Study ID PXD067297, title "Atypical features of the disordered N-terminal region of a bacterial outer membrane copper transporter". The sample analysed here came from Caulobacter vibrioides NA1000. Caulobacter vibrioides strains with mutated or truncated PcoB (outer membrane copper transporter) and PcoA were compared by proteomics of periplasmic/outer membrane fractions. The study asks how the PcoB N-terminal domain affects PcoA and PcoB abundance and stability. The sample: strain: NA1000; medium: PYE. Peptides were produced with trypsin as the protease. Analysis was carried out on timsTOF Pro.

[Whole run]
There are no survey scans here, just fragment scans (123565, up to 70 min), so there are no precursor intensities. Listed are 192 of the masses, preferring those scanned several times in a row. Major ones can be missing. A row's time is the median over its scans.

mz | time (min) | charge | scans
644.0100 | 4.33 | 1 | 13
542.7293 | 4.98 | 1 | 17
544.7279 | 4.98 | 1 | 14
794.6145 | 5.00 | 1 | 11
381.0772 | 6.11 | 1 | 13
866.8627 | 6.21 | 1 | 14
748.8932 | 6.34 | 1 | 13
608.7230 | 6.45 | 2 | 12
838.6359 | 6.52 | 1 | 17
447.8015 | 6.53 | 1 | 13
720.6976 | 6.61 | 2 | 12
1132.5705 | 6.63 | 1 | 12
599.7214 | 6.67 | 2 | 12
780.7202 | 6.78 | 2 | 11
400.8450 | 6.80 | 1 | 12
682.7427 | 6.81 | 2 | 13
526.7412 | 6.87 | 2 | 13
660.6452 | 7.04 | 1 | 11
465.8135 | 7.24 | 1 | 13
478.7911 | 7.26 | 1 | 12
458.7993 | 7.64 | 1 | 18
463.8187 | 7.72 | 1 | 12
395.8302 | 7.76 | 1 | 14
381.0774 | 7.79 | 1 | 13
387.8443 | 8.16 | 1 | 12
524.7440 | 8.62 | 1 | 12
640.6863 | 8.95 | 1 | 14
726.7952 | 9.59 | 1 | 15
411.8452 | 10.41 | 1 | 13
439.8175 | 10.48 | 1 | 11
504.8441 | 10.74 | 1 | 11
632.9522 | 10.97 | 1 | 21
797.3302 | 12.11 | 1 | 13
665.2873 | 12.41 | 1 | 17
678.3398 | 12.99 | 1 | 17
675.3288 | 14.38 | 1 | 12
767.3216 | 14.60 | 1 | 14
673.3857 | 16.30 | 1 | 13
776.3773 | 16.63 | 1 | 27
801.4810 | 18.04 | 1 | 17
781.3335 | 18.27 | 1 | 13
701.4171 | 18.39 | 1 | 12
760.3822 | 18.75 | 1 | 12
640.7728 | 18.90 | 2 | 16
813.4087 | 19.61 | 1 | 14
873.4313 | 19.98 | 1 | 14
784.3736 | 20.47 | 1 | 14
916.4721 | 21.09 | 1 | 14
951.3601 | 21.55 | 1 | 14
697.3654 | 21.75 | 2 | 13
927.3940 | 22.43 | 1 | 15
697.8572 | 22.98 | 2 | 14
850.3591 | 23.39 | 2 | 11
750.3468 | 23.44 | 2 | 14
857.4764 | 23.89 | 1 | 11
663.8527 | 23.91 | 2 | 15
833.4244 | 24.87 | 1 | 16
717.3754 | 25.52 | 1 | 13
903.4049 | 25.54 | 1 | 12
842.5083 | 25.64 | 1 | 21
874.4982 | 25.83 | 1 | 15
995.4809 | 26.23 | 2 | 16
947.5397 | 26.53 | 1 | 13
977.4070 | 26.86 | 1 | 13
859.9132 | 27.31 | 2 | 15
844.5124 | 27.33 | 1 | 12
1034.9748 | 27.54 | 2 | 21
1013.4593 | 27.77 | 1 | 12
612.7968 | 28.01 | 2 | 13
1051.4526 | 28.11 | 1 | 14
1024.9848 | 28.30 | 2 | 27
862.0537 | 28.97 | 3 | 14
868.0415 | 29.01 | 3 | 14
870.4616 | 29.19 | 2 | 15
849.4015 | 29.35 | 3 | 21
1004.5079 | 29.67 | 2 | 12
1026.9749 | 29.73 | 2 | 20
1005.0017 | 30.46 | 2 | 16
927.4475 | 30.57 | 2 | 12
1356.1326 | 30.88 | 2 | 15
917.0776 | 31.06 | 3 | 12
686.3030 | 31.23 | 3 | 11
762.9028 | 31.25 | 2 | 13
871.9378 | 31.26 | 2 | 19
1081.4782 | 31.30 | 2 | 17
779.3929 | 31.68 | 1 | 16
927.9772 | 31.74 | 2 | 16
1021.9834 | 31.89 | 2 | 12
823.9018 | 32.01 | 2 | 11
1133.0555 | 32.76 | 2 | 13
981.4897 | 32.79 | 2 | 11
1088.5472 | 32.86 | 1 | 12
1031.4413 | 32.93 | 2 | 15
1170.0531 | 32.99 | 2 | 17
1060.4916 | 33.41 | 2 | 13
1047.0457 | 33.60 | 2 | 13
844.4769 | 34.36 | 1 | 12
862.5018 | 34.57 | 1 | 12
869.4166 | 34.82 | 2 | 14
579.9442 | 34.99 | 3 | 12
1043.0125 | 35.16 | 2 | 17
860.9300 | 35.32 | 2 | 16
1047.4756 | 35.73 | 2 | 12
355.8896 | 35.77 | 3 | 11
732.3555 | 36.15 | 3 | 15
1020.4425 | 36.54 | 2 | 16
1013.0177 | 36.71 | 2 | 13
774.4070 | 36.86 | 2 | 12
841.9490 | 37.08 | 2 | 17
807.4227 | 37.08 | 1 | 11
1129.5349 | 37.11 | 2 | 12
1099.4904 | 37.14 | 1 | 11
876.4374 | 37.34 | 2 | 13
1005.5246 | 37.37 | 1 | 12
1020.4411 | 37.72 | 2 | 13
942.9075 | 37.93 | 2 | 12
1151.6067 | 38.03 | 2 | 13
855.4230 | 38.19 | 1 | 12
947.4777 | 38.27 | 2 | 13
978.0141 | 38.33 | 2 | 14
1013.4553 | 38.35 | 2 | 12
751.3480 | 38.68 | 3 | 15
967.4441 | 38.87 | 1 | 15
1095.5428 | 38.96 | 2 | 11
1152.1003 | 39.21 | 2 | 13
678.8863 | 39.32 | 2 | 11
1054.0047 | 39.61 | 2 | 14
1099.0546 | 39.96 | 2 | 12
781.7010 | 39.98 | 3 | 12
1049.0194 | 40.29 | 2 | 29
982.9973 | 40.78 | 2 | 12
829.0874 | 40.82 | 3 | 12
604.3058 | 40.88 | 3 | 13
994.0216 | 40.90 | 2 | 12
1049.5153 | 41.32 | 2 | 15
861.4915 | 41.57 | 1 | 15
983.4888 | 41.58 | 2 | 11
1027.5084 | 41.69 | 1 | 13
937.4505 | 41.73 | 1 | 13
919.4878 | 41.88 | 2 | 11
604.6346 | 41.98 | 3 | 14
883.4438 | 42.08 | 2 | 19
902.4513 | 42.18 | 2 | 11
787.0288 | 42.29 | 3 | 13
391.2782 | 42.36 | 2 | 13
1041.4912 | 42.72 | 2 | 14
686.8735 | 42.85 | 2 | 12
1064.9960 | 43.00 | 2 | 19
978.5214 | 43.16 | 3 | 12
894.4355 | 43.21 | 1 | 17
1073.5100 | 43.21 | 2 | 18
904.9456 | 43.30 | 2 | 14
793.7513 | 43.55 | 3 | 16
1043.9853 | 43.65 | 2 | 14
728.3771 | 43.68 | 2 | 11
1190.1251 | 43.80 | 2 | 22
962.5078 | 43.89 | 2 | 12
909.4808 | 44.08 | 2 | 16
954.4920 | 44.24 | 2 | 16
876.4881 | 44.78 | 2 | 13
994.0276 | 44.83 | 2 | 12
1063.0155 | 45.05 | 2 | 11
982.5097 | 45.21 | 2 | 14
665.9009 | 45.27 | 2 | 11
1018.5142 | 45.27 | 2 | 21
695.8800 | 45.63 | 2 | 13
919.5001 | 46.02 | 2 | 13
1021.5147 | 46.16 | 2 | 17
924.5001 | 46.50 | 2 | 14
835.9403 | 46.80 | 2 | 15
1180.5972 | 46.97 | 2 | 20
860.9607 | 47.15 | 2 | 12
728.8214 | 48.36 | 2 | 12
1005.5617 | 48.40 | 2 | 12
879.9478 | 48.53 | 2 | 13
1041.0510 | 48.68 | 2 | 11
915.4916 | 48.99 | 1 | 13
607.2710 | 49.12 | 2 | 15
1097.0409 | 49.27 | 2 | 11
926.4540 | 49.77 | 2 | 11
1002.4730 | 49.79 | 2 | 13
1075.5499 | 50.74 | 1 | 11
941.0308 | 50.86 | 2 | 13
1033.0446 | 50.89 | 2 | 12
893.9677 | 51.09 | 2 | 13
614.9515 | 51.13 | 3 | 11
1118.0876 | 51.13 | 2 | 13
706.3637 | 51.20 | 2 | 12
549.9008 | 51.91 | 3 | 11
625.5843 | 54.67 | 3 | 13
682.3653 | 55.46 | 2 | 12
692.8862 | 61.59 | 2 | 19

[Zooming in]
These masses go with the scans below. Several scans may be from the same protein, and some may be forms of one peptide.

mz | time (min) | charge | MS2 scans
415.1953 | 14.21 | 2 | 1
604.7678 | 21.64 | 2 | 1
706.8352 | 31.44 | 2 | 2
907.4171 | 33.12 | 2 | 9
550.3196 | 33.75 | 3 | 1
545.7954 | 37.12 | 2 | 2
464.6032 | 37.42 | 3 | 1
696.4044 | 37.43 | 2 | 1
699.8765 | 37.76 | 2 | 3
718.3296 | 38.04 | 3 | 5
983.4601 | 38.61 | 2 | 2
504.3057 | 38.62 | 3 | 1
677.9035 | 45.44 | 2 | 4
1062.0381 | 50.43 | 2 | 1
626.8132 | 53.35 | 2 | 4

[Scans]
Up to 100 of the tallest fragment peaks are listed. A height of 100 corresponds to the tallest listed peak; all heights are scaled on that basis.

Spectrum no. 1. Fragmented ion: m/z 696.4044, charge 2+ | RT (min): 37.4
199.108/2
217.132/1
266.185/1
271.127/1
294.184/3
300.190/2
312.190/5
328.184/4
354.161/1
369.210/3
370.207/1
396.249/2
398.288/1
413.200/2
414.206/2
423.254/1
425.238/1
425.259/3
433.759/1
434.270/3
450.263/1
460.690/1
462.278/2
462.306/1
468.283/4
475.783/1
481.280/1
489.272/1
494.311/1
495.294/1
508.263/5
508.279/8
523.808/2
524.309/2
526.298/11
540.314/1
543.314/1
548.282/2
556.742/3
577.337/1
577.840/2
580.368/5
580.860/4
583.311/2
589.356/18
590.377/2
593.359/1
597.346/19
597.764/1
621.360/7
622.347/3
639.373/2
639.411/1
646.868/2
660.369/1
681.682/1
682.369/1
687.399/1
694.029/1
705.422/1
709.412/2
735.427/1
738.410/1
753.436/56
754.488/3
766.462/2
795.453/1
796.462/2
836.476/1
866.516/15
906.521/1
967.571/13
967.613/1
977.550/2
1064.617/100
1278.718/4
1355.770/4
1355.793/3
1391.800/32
Leading candidate: VDLPTIGVATIHR
Match confidence: 0.99
Other contenders: none found
Protein: UDP-2,3-diacylglucosamine pyrophosphatase LpxI (lpxI, Q9A716)
Marked peaks: internal PT at 199.11, a3 at 300.19, internal LPT at 312.19, b3 at 328.18, internal PTIG at 369.21, b4 at 425.24, y3 at 425.26, y8++ at 433.76, internal PTIGV at 468.28, b5-H2O at 508.28, y10-H2O++ at 523.81, y10-NH3++ at 524.31, y11++ at 589.36, y5 at 597.35, b6-H2O at 621.36, b6 at 639.37, y12++ at 646.87, precursor-H2O++ at 687.40, y7-H2O at 735.43, y7 at 753.44, b8 at 795.45, y8 at 866.52, y9 at 967.57, y10 at 1064.62, precursor at 1391.80

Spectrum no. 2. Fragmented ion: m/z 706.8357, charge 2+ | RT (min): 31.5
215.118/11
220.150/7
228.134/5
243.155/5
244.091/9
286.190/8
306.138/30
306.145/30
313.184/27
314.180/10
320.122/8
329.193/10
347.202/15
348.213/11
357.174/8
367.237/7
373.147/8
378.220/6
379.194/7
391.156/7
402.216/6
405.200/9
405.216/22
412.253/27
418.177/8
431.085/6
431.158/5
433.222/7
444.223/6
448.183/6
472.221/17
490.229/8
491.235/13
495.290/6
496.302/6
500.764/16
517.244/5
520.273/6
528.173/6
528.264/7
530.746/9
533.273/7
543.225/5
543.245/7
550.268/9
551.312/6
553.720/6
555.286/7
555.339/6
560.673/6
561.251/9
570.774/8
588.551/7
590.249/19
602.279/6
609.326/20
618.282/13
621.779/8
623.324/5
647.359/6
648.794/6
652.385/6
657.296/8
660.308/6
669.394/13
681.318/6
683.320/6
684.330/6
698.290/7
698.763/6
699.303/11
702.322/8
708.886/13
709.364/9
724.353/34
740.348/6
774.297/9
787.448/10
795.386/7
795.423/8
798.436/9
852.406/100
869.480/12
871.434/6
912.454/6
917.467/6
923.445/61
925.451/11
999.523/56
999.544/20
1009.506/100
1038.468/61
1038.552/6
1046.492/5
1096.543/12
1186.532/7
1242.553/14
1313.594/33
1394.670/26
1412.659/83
Leading candidate: VAGFDAGADDYLAK
Match confidence: 0.99
Other contenders: none found
Protein: Two-component response regulator (CCNA_02854, A0A0H3CBM5)
Marked peaks: b3 at 228.13, internal DAG at 244.09, internal GFD at 320.12, b5-H2O at 472.22, b5 at 490.23, y5 at 609.33, b7 at 618.28, y12++ at 621.78, y13-NH3++ at 648.79, y13++ at 657.30, y6 at 724.35, y7 at 795.39, y8 at 852.41, y9 at 923.45, y10 at 1038.47, y12 at 1242.55, y13 at 1313.59, precursor at 1412.66

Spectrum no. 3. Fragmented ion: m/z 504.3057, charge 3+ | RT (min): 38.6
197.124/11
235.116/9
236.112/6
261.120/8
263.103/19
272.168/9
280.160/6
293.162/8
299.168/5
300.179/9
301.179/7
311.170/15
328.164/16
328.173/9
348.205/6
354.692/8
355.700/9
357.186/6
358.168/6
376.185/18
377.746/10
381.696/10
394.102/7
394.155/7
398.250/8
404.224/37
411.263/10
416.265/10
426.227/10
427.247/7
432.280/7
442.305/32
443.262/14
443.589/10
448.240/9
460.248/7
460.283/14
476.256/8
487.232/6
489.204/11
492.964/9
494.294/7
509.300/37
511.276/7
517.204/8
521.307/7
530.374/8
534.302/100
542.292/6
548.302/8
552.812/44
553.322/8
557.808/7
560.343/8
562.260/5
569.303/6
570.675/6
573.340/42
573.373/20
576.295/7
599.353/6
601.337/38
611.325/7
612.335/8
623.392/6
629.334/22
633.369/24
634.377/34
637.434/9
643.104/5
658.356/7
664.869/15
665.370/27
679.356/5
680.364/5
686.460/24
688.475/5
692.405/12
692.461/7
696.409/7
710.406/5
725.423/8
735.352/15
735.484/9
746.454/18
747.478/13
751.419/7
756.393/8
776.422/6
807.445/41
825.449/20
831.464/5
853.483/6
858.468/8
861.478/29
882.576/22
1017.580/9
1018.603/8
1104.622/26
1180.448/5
Leading candidate: RGNVTTPVLILTAR
Match confidence: 0.90
Other contenders: none found
Protein: Two-component response regulator (CCNA_02854, A0A0H3CBM5)
Marked peaks: a3 at 300.18, b3 at 328.17, b7-H2O++ at 354.69, b8-H2O++ at 404.22, b4 at 427.25, y4-NH3 at 443.26, y4 at 460.28, y5 at 573.37, a6 at 601.34, b6-H2O at 611.33, b6 at 629.33, y6 at 686.46, b8-H2O at 807.45, b8 at 825.45, y8 at 882.58

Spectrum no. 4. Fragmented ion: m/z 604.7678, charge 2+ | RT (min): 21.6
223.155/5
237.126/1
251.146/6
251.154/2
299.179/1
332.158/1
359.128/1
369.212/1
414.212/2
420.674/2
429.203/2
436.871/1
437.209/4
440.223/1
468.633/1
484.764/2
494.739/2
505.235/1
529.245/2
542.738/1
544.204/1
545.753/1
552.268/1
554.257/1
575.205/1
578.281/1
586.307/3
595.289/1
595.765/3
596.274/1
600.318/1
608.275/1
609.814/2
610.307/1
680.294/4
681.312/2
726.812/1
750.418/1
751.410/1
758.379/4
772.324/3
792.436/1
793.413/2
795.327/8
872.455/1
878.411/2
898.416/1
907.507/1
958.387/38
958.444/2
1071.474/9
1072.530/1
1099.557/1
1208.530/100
Leading candidate: HLYDQDFDR
Match confidence: 0.98
Other contenders: none found
Protein: Two-component response regulator (CCNA_02854, A0A0H3CBM5)
Marked peaks: a2 at 223.16, b2 at 251.15, b3 at 414.21, y3 at 437.21, b4 at 529.25, precursor-H2O++ at 595.77, y5 at 680.29, b6 at 772.32, y6 at 795.33, y7 at 958.39, y8 at 1071.47, precursor at 1208.53

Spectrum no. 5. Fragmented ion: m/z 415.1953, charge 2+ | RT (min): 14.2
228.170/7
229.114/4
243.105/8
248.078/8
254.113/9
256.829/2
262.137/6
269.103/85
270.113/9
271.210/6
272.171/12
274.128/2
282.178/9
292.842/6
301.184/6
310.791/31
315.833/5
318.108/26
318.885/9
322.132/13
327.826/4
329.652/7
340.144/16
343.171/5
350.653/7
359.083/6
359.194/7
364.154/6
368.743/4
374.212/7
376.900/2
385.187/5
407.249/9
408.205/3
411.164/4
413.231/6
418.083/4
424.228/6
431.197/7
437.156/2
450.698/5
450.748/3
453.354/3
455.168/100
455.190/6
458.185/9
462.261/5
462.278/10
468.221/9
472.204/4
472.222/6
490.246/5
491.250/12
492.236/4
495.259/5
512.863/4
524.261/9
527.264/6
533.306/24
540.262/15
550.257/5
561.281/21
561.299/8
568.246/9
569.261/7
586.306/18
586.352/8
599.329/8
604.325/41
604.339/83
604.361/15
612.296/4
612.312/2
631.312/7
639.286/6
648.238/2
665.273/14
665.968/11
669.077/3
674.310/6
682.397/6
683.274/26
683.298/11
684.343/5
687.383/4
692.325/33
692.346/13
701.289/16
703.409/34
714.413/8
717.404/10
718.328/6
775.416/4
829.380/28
Leading candidate: HMADIDK
Match confidence: 0.99
Other contenders: none found
Protein: UDP-2,3-diacylglucosamine pyrophosphatase LpxI (lpxI, Q9A716)
Marked peaks: y2 at 262.14, b2 at 269.10, internal MAD at 318.11, b3-H2O at 322.13, b3 at 340.14, b4-H2O at 437.16, b4 at 455.17, y4 at 490.25, y5 at 561.28, b5 at 568.25, b6-H2O at 665.27, y6-H2O at 674.31, b6 at 683.27, y6 at 692.33, precursor at 829.38

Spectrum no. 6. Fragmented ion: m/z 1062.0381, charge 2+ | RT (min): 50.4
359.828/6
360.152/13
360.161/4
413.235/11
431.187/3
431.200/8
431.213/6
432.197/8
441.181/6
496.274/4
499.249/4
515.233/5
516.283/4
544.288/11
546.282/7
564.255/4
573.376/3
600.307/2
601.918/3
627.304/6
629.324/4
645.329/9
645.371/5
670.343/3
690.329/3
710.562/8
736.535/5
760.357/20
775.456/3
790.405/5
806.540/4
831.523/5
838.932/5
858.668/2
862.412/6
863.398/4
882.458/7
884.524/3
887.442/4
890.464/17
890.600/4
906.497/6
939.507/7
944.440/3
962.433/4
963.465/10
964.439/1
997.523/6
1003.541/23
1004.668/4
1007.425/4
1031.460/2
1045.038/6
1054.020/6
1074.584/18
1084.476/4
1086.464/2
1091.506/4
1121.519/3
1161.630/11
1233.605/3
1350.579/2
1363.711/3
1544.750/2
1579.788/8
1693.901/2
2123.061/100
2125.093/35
Leading candidate: MDLALTDTTSALDSDTLIAR
Match confidence: 0.90
Other contenders: none found
Protein: tRNA-specific 2-thiouridylase MnmA (mnmA, A0A0H3C6U5)
Marked peaks: b3 at 360.16, b4 at 431.20, internal LTDT at 431.21, b5 at 544.29, y5 at 573.38, b6 at 645.33, b7 at 760.36, y15++ at 790.41, y17++ at 882.46, y8 at 890.46, b9-H2O at 944.44, y9 at 1003.54, b10-H2O at 1031.46, y10 at 1074.58, y11 at 1161.63, b12 at 1233.61, y13 at 1363.71, y15 at 1579.79, precursor at 2123.06

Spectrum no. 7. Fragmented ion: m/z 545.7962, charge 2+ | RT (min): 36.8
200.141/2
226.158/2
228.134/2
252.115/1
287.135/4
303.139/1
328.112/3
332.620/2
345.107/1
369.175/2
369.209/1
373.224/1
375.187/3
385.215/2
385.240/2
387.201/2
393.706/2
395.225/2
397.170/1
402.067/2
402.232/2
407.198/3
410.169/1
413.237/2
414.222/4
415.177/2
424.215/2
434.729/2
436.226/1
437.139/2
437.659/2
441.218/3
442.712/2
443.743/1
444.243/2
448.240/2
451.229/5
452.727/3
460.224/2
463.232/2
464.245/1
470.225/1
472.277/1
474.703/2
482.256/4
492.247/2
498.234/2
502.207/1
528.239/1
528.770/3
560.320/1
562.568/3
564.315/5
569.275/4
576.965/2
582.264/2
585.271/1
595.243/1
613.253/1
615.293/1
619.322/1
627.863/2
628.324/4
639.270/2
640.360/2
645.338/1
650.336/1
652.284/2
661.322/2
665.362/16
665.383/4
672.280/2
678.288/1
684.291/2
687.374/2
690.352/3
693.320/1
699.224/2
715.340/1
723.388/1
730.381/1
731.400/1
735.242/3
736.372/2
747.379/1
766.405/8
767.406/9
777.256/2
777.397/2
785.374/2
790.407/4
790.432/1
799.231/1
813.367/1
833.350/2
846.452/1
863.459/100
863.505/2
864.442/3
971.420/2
Leading candidate: NLPTTIFER
Match confidence: 0.99
Other contenders: none found
Protein: Aspartate aminotransferase (CCNA_00775, A0A0H3C4K9)
Marked peaks: a2 at 200.14, b2 at 228.13, y2-NH3 at 287.14, internal LPTT at 413.24, y3 at 451.23, y4 at 564.32, b6 at 640.36, y5 at 665.36, y6 at 766.41, y7 at 863.46

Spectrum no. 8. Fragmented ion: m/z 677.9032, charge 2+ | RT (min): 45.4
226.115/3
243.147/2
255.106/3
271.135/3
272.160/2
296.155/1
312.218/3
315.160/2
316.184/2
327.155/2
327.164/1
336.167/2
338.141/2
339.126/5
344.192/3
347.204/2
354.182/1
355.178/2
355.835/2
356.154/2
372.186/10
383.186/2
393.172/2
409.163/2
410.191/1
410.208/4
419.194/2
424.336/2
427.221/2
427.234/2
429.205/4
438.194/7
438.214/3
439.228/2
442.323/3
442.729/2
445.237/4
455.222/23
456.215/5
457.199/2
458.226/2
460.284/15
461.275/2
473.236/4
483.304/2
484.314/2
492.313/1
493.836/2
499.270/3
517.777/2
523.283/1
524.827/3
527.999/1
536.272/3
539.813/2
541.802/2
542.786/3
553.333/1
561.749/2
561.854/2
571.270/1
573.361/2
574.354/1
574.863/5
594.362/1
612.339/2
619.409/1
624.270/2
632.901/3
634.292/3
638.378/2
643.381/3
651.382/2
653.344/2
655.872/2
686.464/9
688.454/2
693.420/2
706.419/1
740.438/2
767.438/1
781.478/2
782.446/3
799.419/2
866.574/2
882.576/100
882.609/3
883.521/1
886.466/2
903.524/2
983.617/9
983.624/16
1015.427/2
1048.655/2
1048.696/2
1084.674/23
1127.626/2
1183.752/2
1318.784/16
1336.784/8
Relative to scan 3, this peptide measures about 156.10 Da lighter. Shared peaks include that scan's y4, y5, y6 and y8. Shifted by that mass: that scan's b6 to 473.24 (b5 here).
Leading candidate: GNVTTPVLILTAR
Match confidence: 0.99
Other contenders: none found
Protein: Two-component response regulator (CCNA_02854, A0A0H3CBM5)
Marked peaks: a3 at 243.15, a4 at 344.19, y3 at 347.20, b4-H2O at 354.18, b4 at 372.19, b5-H2O at 455.22, b5-NH3 at 456.22, y4 at 460.28, b5 at 473.24, y9-H2O++ at 483.30, y9++ at 492.31, y5 at 573.36, y6 at 686.46, b8 at 782.45, y8 at 882.58, y9 at 983.62, y10 at 1084.67, y11 at 1183.75

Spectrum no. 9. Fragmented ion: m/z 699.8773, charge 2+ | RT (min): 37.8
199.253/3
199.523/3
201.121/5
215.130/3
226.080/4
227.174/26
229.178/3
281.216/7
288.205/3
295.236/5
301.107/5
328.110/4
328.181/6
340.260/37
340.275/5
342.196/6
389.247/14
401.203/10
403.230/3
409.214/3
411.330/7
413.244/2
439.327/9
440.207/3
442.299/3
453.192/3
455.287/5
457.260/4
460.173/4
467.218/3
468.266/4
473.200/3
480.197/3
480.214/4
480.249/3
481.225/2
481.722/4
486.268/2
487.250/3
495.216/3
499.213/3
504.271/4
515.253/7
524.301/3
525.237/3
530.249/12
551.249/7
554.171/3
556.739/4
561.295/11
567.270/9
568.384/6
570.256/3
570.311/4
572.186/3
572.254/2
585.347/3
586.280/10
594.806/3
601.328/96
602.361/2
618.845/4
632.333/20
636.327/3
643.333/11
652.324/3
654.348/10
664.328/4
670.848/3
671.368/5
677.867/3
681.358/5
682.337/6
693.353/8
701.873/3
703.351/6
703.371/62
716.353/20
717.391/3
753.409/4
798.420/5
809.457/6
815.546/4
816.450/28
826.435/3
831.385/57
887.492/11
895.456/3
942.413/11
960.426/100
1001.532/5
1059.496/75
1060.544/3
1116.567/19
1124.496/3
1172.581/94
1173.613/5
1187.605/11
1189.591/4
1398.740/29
Leading candidate: ILLVEDDPDLTR
Match confidence: 0.99
Other contenders: none found
Protein: Two-component response regulator (CCNA_02854, A0A0H3CBM5)
Marked peaks: b2 at 227.17, b3 at 340.26, y3 at 389.25, a4 at 411.33, b4 at 439.33, internal LLVE at 455.29, y4-H2O at 486.27, y4-NH3 at 487.25, y4 at 504.27, y9++ at 530.25, y5 at 601.33, y11++ at 643.33, y6 at 716.35, b7 at 798.42, y7 at 831.39, y8-H2O at 942.41, y8 at 960.43, y9 at 1059.50, y10 at 1172.58, precursor at 1398.74

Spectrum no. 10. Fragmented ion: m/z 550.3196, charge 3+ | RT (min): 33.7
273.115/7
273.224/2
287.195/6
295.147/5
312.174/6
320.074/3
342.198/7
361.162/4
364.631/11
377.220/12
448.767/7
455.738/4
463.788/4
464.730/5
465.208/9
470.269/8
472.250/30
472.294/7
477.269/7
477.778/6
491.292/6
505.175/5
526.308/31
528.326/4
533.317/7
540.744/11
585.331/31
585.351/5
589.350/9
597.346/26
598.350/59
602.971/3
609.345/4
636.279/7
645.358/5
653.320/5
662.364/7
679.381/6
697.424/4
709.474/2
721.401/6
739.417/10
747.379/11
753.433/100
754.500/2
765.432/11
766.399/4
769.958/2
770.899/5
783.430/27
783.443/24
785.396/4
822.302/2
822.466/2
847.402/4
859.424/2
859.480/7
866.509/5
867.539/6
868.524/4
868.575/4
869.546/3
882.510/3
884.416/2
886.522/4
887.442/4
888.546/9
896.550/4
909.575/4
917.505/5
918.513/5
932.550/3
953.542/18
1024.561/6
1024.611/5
Relative to scan 1, the neutral mass is about 257.14 Da heavier. The peaks in common include that scan's y5, y7, y8 and y11++. Shifted by that mass: that scan's b3 to 585.33 (b5 here).
Leading candidate: TRVDLPTIGVATIHR
Match confidence: 0.99
Other contenders: none found
Protein: UDP-2,3-diacylglucosamine pyrophosphatase LpxI (lpxI, Q9A716)
Marked peaks: y2-NH3 at 295.15, y2 at 312.17, y7++ at 377.22, b8++ at 448.77, b4 at 472.25, b9++ at 477.27, y4 at 526.31, b5 at 585.33, y11++ at 589.35, y5 at 597.35, y6-NH3 at 679.38, y7 at 753.43, b7-H2O at 765.43, b7-NH3 at 766.40, b7 at 783.43, y8 at 866.51, b9 at 953.54

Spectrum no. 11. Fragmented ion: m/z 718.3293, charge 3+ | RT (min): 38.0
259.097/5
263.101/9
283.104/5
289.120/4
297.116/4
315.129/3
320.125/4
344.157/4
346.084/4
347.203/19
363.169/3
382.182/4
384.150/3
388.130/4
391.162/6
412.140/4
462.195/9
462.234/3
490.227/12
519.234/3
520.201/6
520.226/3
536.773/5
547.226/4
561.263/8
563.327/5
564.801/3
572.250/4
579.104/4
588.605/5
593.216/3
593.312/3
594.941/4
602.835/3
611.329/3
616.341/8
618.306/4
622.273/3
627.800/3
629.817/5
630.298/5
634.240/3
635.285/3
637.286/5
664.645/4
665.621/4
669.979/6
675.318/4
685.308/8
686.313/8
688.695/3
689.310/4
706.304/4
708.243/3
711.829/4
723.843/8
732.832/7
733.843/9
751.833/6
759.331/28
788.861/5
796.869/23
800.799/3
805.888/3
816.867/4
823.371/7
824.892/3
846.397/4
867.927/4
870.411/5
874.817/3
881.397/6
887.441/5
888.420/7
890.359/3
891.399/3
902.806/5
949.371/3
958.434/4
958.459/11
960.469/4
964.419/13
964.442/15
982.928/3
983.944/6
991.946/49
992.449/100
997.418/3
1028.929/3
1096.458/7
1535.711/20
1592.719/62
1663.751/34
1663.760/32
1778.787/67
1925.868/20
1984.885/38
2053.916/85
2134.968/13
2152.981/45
Compared with scan 2, the neutral mass is about 740.31 Da heavier. The peaks in common include that scan's b5. Moved by the same mass, divided by the ion's charge: scan 2's y7 to 1535.71 (y13 here), y8 to 1592.72 (y14 here), y9 to 1663.76 (y15 here), y10 to 1778.79 (y16 here), y12++ to 991.95 (y18++ here).
Leading candidate: VAGFDAGADDYLAKPFHTEE
Match confidence: 0.99
Other contenders: none found
Protein: Two-component response regulator (CCNA_02854, A0A0H3CBM5)
Marked peaks: y2-H2O at 259.10, internal FD at 263.10, internal DAGA at 315.13, internal GFD at 320.13, internal AGFD at 391.16, a5 at 462.23, b5 at 490.23, b6 at 561.26, y11++ at 675.32, y19+++ at 685.31, b14-NH3++ at 689.31, y12-H2O++ at 723.84, y12++ at 732.83, y6 at 759.33, y14++ at 796.87, y15-H2O++ at 823.37, y7-NH3 at 870.41, y16-NH3++ at 881.40, y7 at 887.44, b17++ at 888.42, y8 at 958.46, y18-H2O++ at 982.93, y18++ at 991.95, y18++ isotope at 992.45, y13 at 1535.71, y14 at 1592.72, y15 at 1663.76, y16 at 1778.79, y17 at 1925.87, y19 at 2053.92, precursor at 2152.98

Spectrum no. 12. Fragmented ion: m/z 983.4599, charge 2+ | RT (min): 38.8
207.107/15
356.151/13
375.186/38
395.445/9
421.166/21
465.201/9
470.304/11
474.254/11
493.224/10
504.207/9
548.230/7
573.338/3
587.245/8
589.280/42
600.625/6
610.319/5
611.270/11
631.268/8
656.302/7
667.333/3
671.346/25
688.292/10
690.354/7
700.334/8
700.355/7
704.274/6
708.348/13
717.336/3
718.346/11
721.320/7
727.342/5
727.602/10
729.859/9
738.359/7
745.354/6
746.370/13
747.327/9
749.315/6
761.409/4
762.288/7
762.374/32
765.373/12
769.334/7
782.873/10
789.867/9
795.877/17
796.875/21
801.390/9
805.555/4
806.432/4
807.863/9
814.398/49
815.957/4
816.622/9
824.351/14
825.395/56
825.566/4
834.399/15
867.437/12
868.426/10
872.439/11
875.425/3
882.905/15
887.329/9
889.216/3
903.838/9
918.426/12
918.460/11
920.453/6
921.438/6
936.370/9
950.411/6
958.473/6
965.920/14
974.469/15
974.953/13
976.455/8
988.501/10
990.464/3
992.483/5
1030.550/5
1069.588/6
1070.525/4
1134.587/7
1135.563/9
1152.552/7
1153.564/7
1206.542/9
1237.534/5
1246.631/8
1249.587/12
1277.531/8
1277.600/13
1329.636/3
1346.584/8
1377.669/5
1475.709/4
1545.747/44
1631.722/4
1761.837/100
Leading candidate: no peptide assigned

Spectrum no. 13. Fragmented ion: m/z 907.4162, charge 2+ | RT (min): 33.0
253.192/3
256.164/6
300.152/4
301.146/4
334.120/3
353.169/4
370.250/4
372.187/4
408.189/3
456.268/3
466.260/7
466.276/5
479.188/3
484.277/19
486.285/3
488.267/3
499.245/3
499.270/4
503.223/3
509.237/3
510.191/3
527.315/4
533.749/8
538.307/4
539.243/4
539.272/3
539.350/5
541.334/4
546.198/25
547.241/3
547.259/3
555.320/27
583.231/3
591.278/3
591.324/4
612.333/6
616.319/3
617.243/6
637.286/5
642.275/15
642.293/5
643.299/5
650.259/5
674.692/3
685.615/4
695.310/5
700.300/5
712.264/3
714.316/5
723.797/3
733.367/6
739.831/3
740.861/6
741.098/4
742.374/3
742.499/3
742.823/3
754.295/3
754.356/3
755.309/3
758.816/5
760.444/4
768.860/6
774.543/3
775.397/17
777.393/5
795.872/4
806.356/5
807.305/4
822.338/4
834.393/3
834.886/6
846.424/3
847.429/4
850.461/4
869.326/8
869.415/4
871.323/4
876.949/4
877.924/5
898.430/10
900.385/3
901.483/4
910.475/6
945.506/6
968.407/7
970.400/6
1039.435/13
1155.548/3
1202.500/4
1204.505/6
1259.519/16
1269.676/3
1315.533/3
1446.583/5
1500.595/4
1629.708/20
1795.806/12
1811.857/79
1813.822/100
Leading candidate: LALADAGYAVDHAPDGEE
Match confidence: 0.99
Other contenders: none found
Protein: Two-component response regulator (CCNA_02854, A0A0H3CBM5)
Marked peaks: internal ALA at 256.16, y3 at 334.12, b5-H2O at 466.26, b5 at 484.28, y5 at 546.20, b6 at 555.32, b7 at 612.33, y6 at 617.24, b15++ at 740.86, y7 at 754.30, y15++ at 758.82, b8 at 775.40, y16-H2O++ at 806.36, b9 at 846.42, y8 at 869.33, b10 at 945.51, y9 at 968.41, y10 at 1039.44, y11 at 1202.50, y12 at 1259.52, y16 at 1629.71, precursor at 1813.82

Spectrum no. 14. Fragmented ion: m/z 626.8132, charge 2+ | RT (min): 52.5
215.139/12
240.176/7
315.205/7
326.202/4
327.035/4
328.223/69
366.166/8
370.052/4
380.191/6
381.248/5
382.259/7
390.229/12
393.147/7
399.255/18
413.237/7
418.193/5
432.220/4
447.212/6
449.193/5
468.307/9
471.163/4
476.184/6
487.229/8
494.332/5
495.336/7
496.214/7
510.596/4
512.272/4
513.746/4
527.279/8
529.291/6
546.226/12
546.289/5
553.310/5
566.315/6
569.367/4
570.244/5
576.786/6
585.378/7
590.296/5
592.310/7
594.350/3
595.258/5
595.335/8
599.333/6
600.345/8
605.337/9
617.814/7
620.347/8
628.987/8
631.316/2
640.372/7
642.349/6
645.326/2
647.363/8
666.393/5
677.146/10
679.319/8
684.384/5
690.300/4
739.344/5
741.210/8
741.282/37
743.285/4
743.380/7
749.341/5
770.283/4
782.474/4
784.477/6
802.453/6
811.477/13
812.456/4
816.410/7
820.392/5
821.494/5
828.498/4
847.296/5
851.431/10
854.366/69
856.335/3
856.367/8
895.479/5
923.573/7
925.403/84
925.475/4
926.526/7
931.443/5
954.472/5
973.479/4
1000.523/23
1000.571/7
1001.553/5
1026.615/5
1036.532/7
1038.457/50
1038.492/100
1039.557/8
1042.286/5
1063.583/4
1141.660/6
Leading candidate: no peptide assigned

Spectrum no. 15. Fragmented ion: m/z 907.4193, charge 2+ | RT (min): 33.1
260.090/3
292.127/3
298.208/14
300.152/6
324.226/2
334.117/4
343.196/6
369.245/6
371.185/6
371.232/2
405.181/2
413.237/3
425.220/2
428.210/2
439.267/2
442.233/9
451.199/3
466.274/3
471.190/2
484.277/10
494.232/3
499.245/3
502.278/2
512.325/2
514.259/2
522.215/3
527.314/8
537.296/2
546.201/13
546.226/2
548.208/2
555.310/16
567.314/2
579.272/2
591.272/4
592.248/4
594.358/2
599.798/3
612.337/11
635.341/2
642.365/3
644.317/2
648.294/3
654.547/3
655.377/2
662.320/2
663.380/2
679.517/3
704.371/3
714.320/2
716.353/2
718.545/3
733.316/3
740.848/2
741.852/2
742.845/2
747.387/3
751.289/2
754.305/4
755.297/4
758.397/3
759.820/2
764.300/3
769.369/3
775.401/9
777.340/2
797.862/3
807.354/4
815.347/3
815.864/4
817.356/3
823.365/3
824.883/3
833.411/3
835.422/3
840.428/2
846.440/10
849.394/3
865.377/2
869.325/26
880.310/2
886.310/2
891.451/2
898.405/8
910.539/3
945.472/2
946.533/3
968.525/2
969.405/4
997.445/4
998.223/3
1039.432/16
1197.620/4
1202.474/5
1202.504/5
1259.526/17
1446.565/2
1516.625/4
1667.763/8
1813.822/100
Same precursor as scan 13 and at about the same time. Shared peaks include scan 13's b9, b15++, y5, y7, y8, y10, y11 and y12.
Leading candidate: LALADAGYAVDHAPDGEE
Match confidence: 0.99
Other contenders: none found
Protein: Two-component response regulator (CCNA_02854, A0A0H3CBM5)
Marked peaks: internal AGY at 292.13, b3 at 298.21, b4 at 369.25, b5-H2O at 466.27, b5 at 484.28, b6-H2O at 537.30, y5 at 546.20, b6 at 555.31, b7 at 612.34, b15++ at 740.85, y7 at 754.31, b16++ at 769.37, b8 at 775.40, y16++ at 815.35, b17-H2O++ at 824.88, b9 at 846.44, y8 at 869.33, precursor-H2O++ at 898.41, y10 at 1039.43, y11 at 1202.50, y12 at 1259.53, y15 at 1516.63, precursor at 1813.82

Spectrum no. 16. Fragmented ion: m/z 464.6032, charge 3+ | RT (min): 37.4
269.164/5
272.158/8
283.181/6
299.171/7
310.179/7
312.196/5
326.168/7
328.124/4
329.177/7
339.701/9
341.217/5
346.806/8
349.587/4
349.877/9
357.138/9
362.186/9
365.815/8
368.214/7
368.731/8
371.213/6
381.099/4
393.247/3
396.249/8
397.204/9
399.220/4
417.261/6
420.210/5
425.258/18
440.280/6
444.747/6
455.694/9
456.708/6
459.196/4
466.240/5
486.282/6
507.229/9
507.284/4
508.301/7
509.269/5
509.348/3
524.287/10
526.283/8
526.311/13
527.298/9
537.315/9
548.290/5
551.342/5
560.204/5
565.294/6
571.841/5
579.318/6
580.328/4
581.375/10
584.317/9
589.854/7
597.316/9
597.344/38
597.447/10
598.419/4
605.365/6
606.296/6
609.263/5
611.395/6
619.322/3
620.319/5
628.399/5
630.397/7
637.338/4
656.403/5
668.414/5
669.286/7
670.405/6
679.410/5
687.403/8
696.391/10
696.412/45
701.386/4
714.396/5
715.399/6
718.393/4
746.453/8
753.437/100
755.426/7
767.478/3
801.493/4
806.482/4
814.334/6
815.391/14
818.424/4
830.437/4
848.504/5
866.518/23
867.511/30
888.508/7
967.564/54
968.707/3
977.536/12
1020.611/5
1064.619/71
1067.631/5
Same neutral mass as scan 1, at another charge and at about the same time. Recurring here: scan 1's y3, y5, y7, y8 and y10.
Leading candidate: VDLPTIGVATIHR
Match confidence: 0.99
Other contenders: none found
Protein: UDP-2,3-diacylglucosamine pyrophosphatase LpxI (lpxI, Q9A716)
Marked peaks: internal TIG at 272.16, b3-H2O at 310.18, internal DLP at 326.17, y6-H2O++ at 339.70, internal IGVA at 341.22, y7-H2O++ at 368.21, y3 at 425.26, y4-H2O at 508.30, b5 at 526.28, y4 at 526.31, y5-NH3 at 580.33, y5 at 597.34, b7 at 696.39, y6 at 696.41, y7 at 753.44, y8 at 866.52, y10 at 1064.62

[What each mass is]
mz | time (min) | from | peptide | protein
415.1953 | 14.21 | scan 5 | HMADIDK | lpxI
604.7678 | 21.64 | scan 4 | HLYDQDFDR | Two-component response regulator (A0A0H3CBM5)
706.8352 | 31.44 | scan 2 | VAGFDAGADDYLAK | Two-component response regulator (A0A0H3CBM5)
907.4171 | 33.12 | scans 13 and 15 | LALADAGYAVDHAPDGEE | Two-component response regulator (A0A0H3CBM5)
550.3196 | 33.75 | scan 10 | TRVDLPTIGVATIHR | lpxI
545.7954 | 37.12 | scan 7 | NLPTTIFER | Aspartate aminotransferase (A0A0H3C4K9)
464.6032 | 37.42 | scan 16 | VDLPTIGVATIHR | lpxI
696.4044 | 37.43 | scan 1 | VDLPTIGVATIHR | lpxI
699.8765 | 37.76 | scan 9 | ILLVEDDPDLTR | Two-component response regulator (A0A0H3CBM5)
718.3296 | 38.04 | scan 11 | VAGFDAGADDYLAKPFHTEE | Two-component response regulator (A0A0H3CBM5)
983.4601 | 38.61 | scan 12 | unknown | -
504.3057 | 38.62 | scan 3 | RGNVTTPVLILTAR | Two-component response regulator (A0A0H3CBM5)
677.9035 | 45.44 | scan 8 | GNVTTPVLILTAR | Two-component response regulator (A0A0H3CBM5)
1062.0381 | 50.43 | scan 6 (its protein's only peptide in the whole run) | MDLALTDTTSALDSDTLIAR | mnmA (rests on one peptide)
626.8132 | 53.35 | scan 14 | unknown | -

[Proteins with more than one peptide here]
- Scans 1, 5, 10 and 16: 3 peptides of UDP-2,3-diacylglucosamine pyrophosphatase LpxI (lpxI, Q9A716). These scans cover residues 148-154 and 222-236 of its 280 residues.
- Scans 2, 3, 4, 8, 9, 11, 13 and 15: 7 peptides of Two-component response regulator (CCNA_02854, A0A0H3CBM5). These scans cover residues 3-14, 18-35, 68-81, 88-107 and 177-185 of its 225 residues.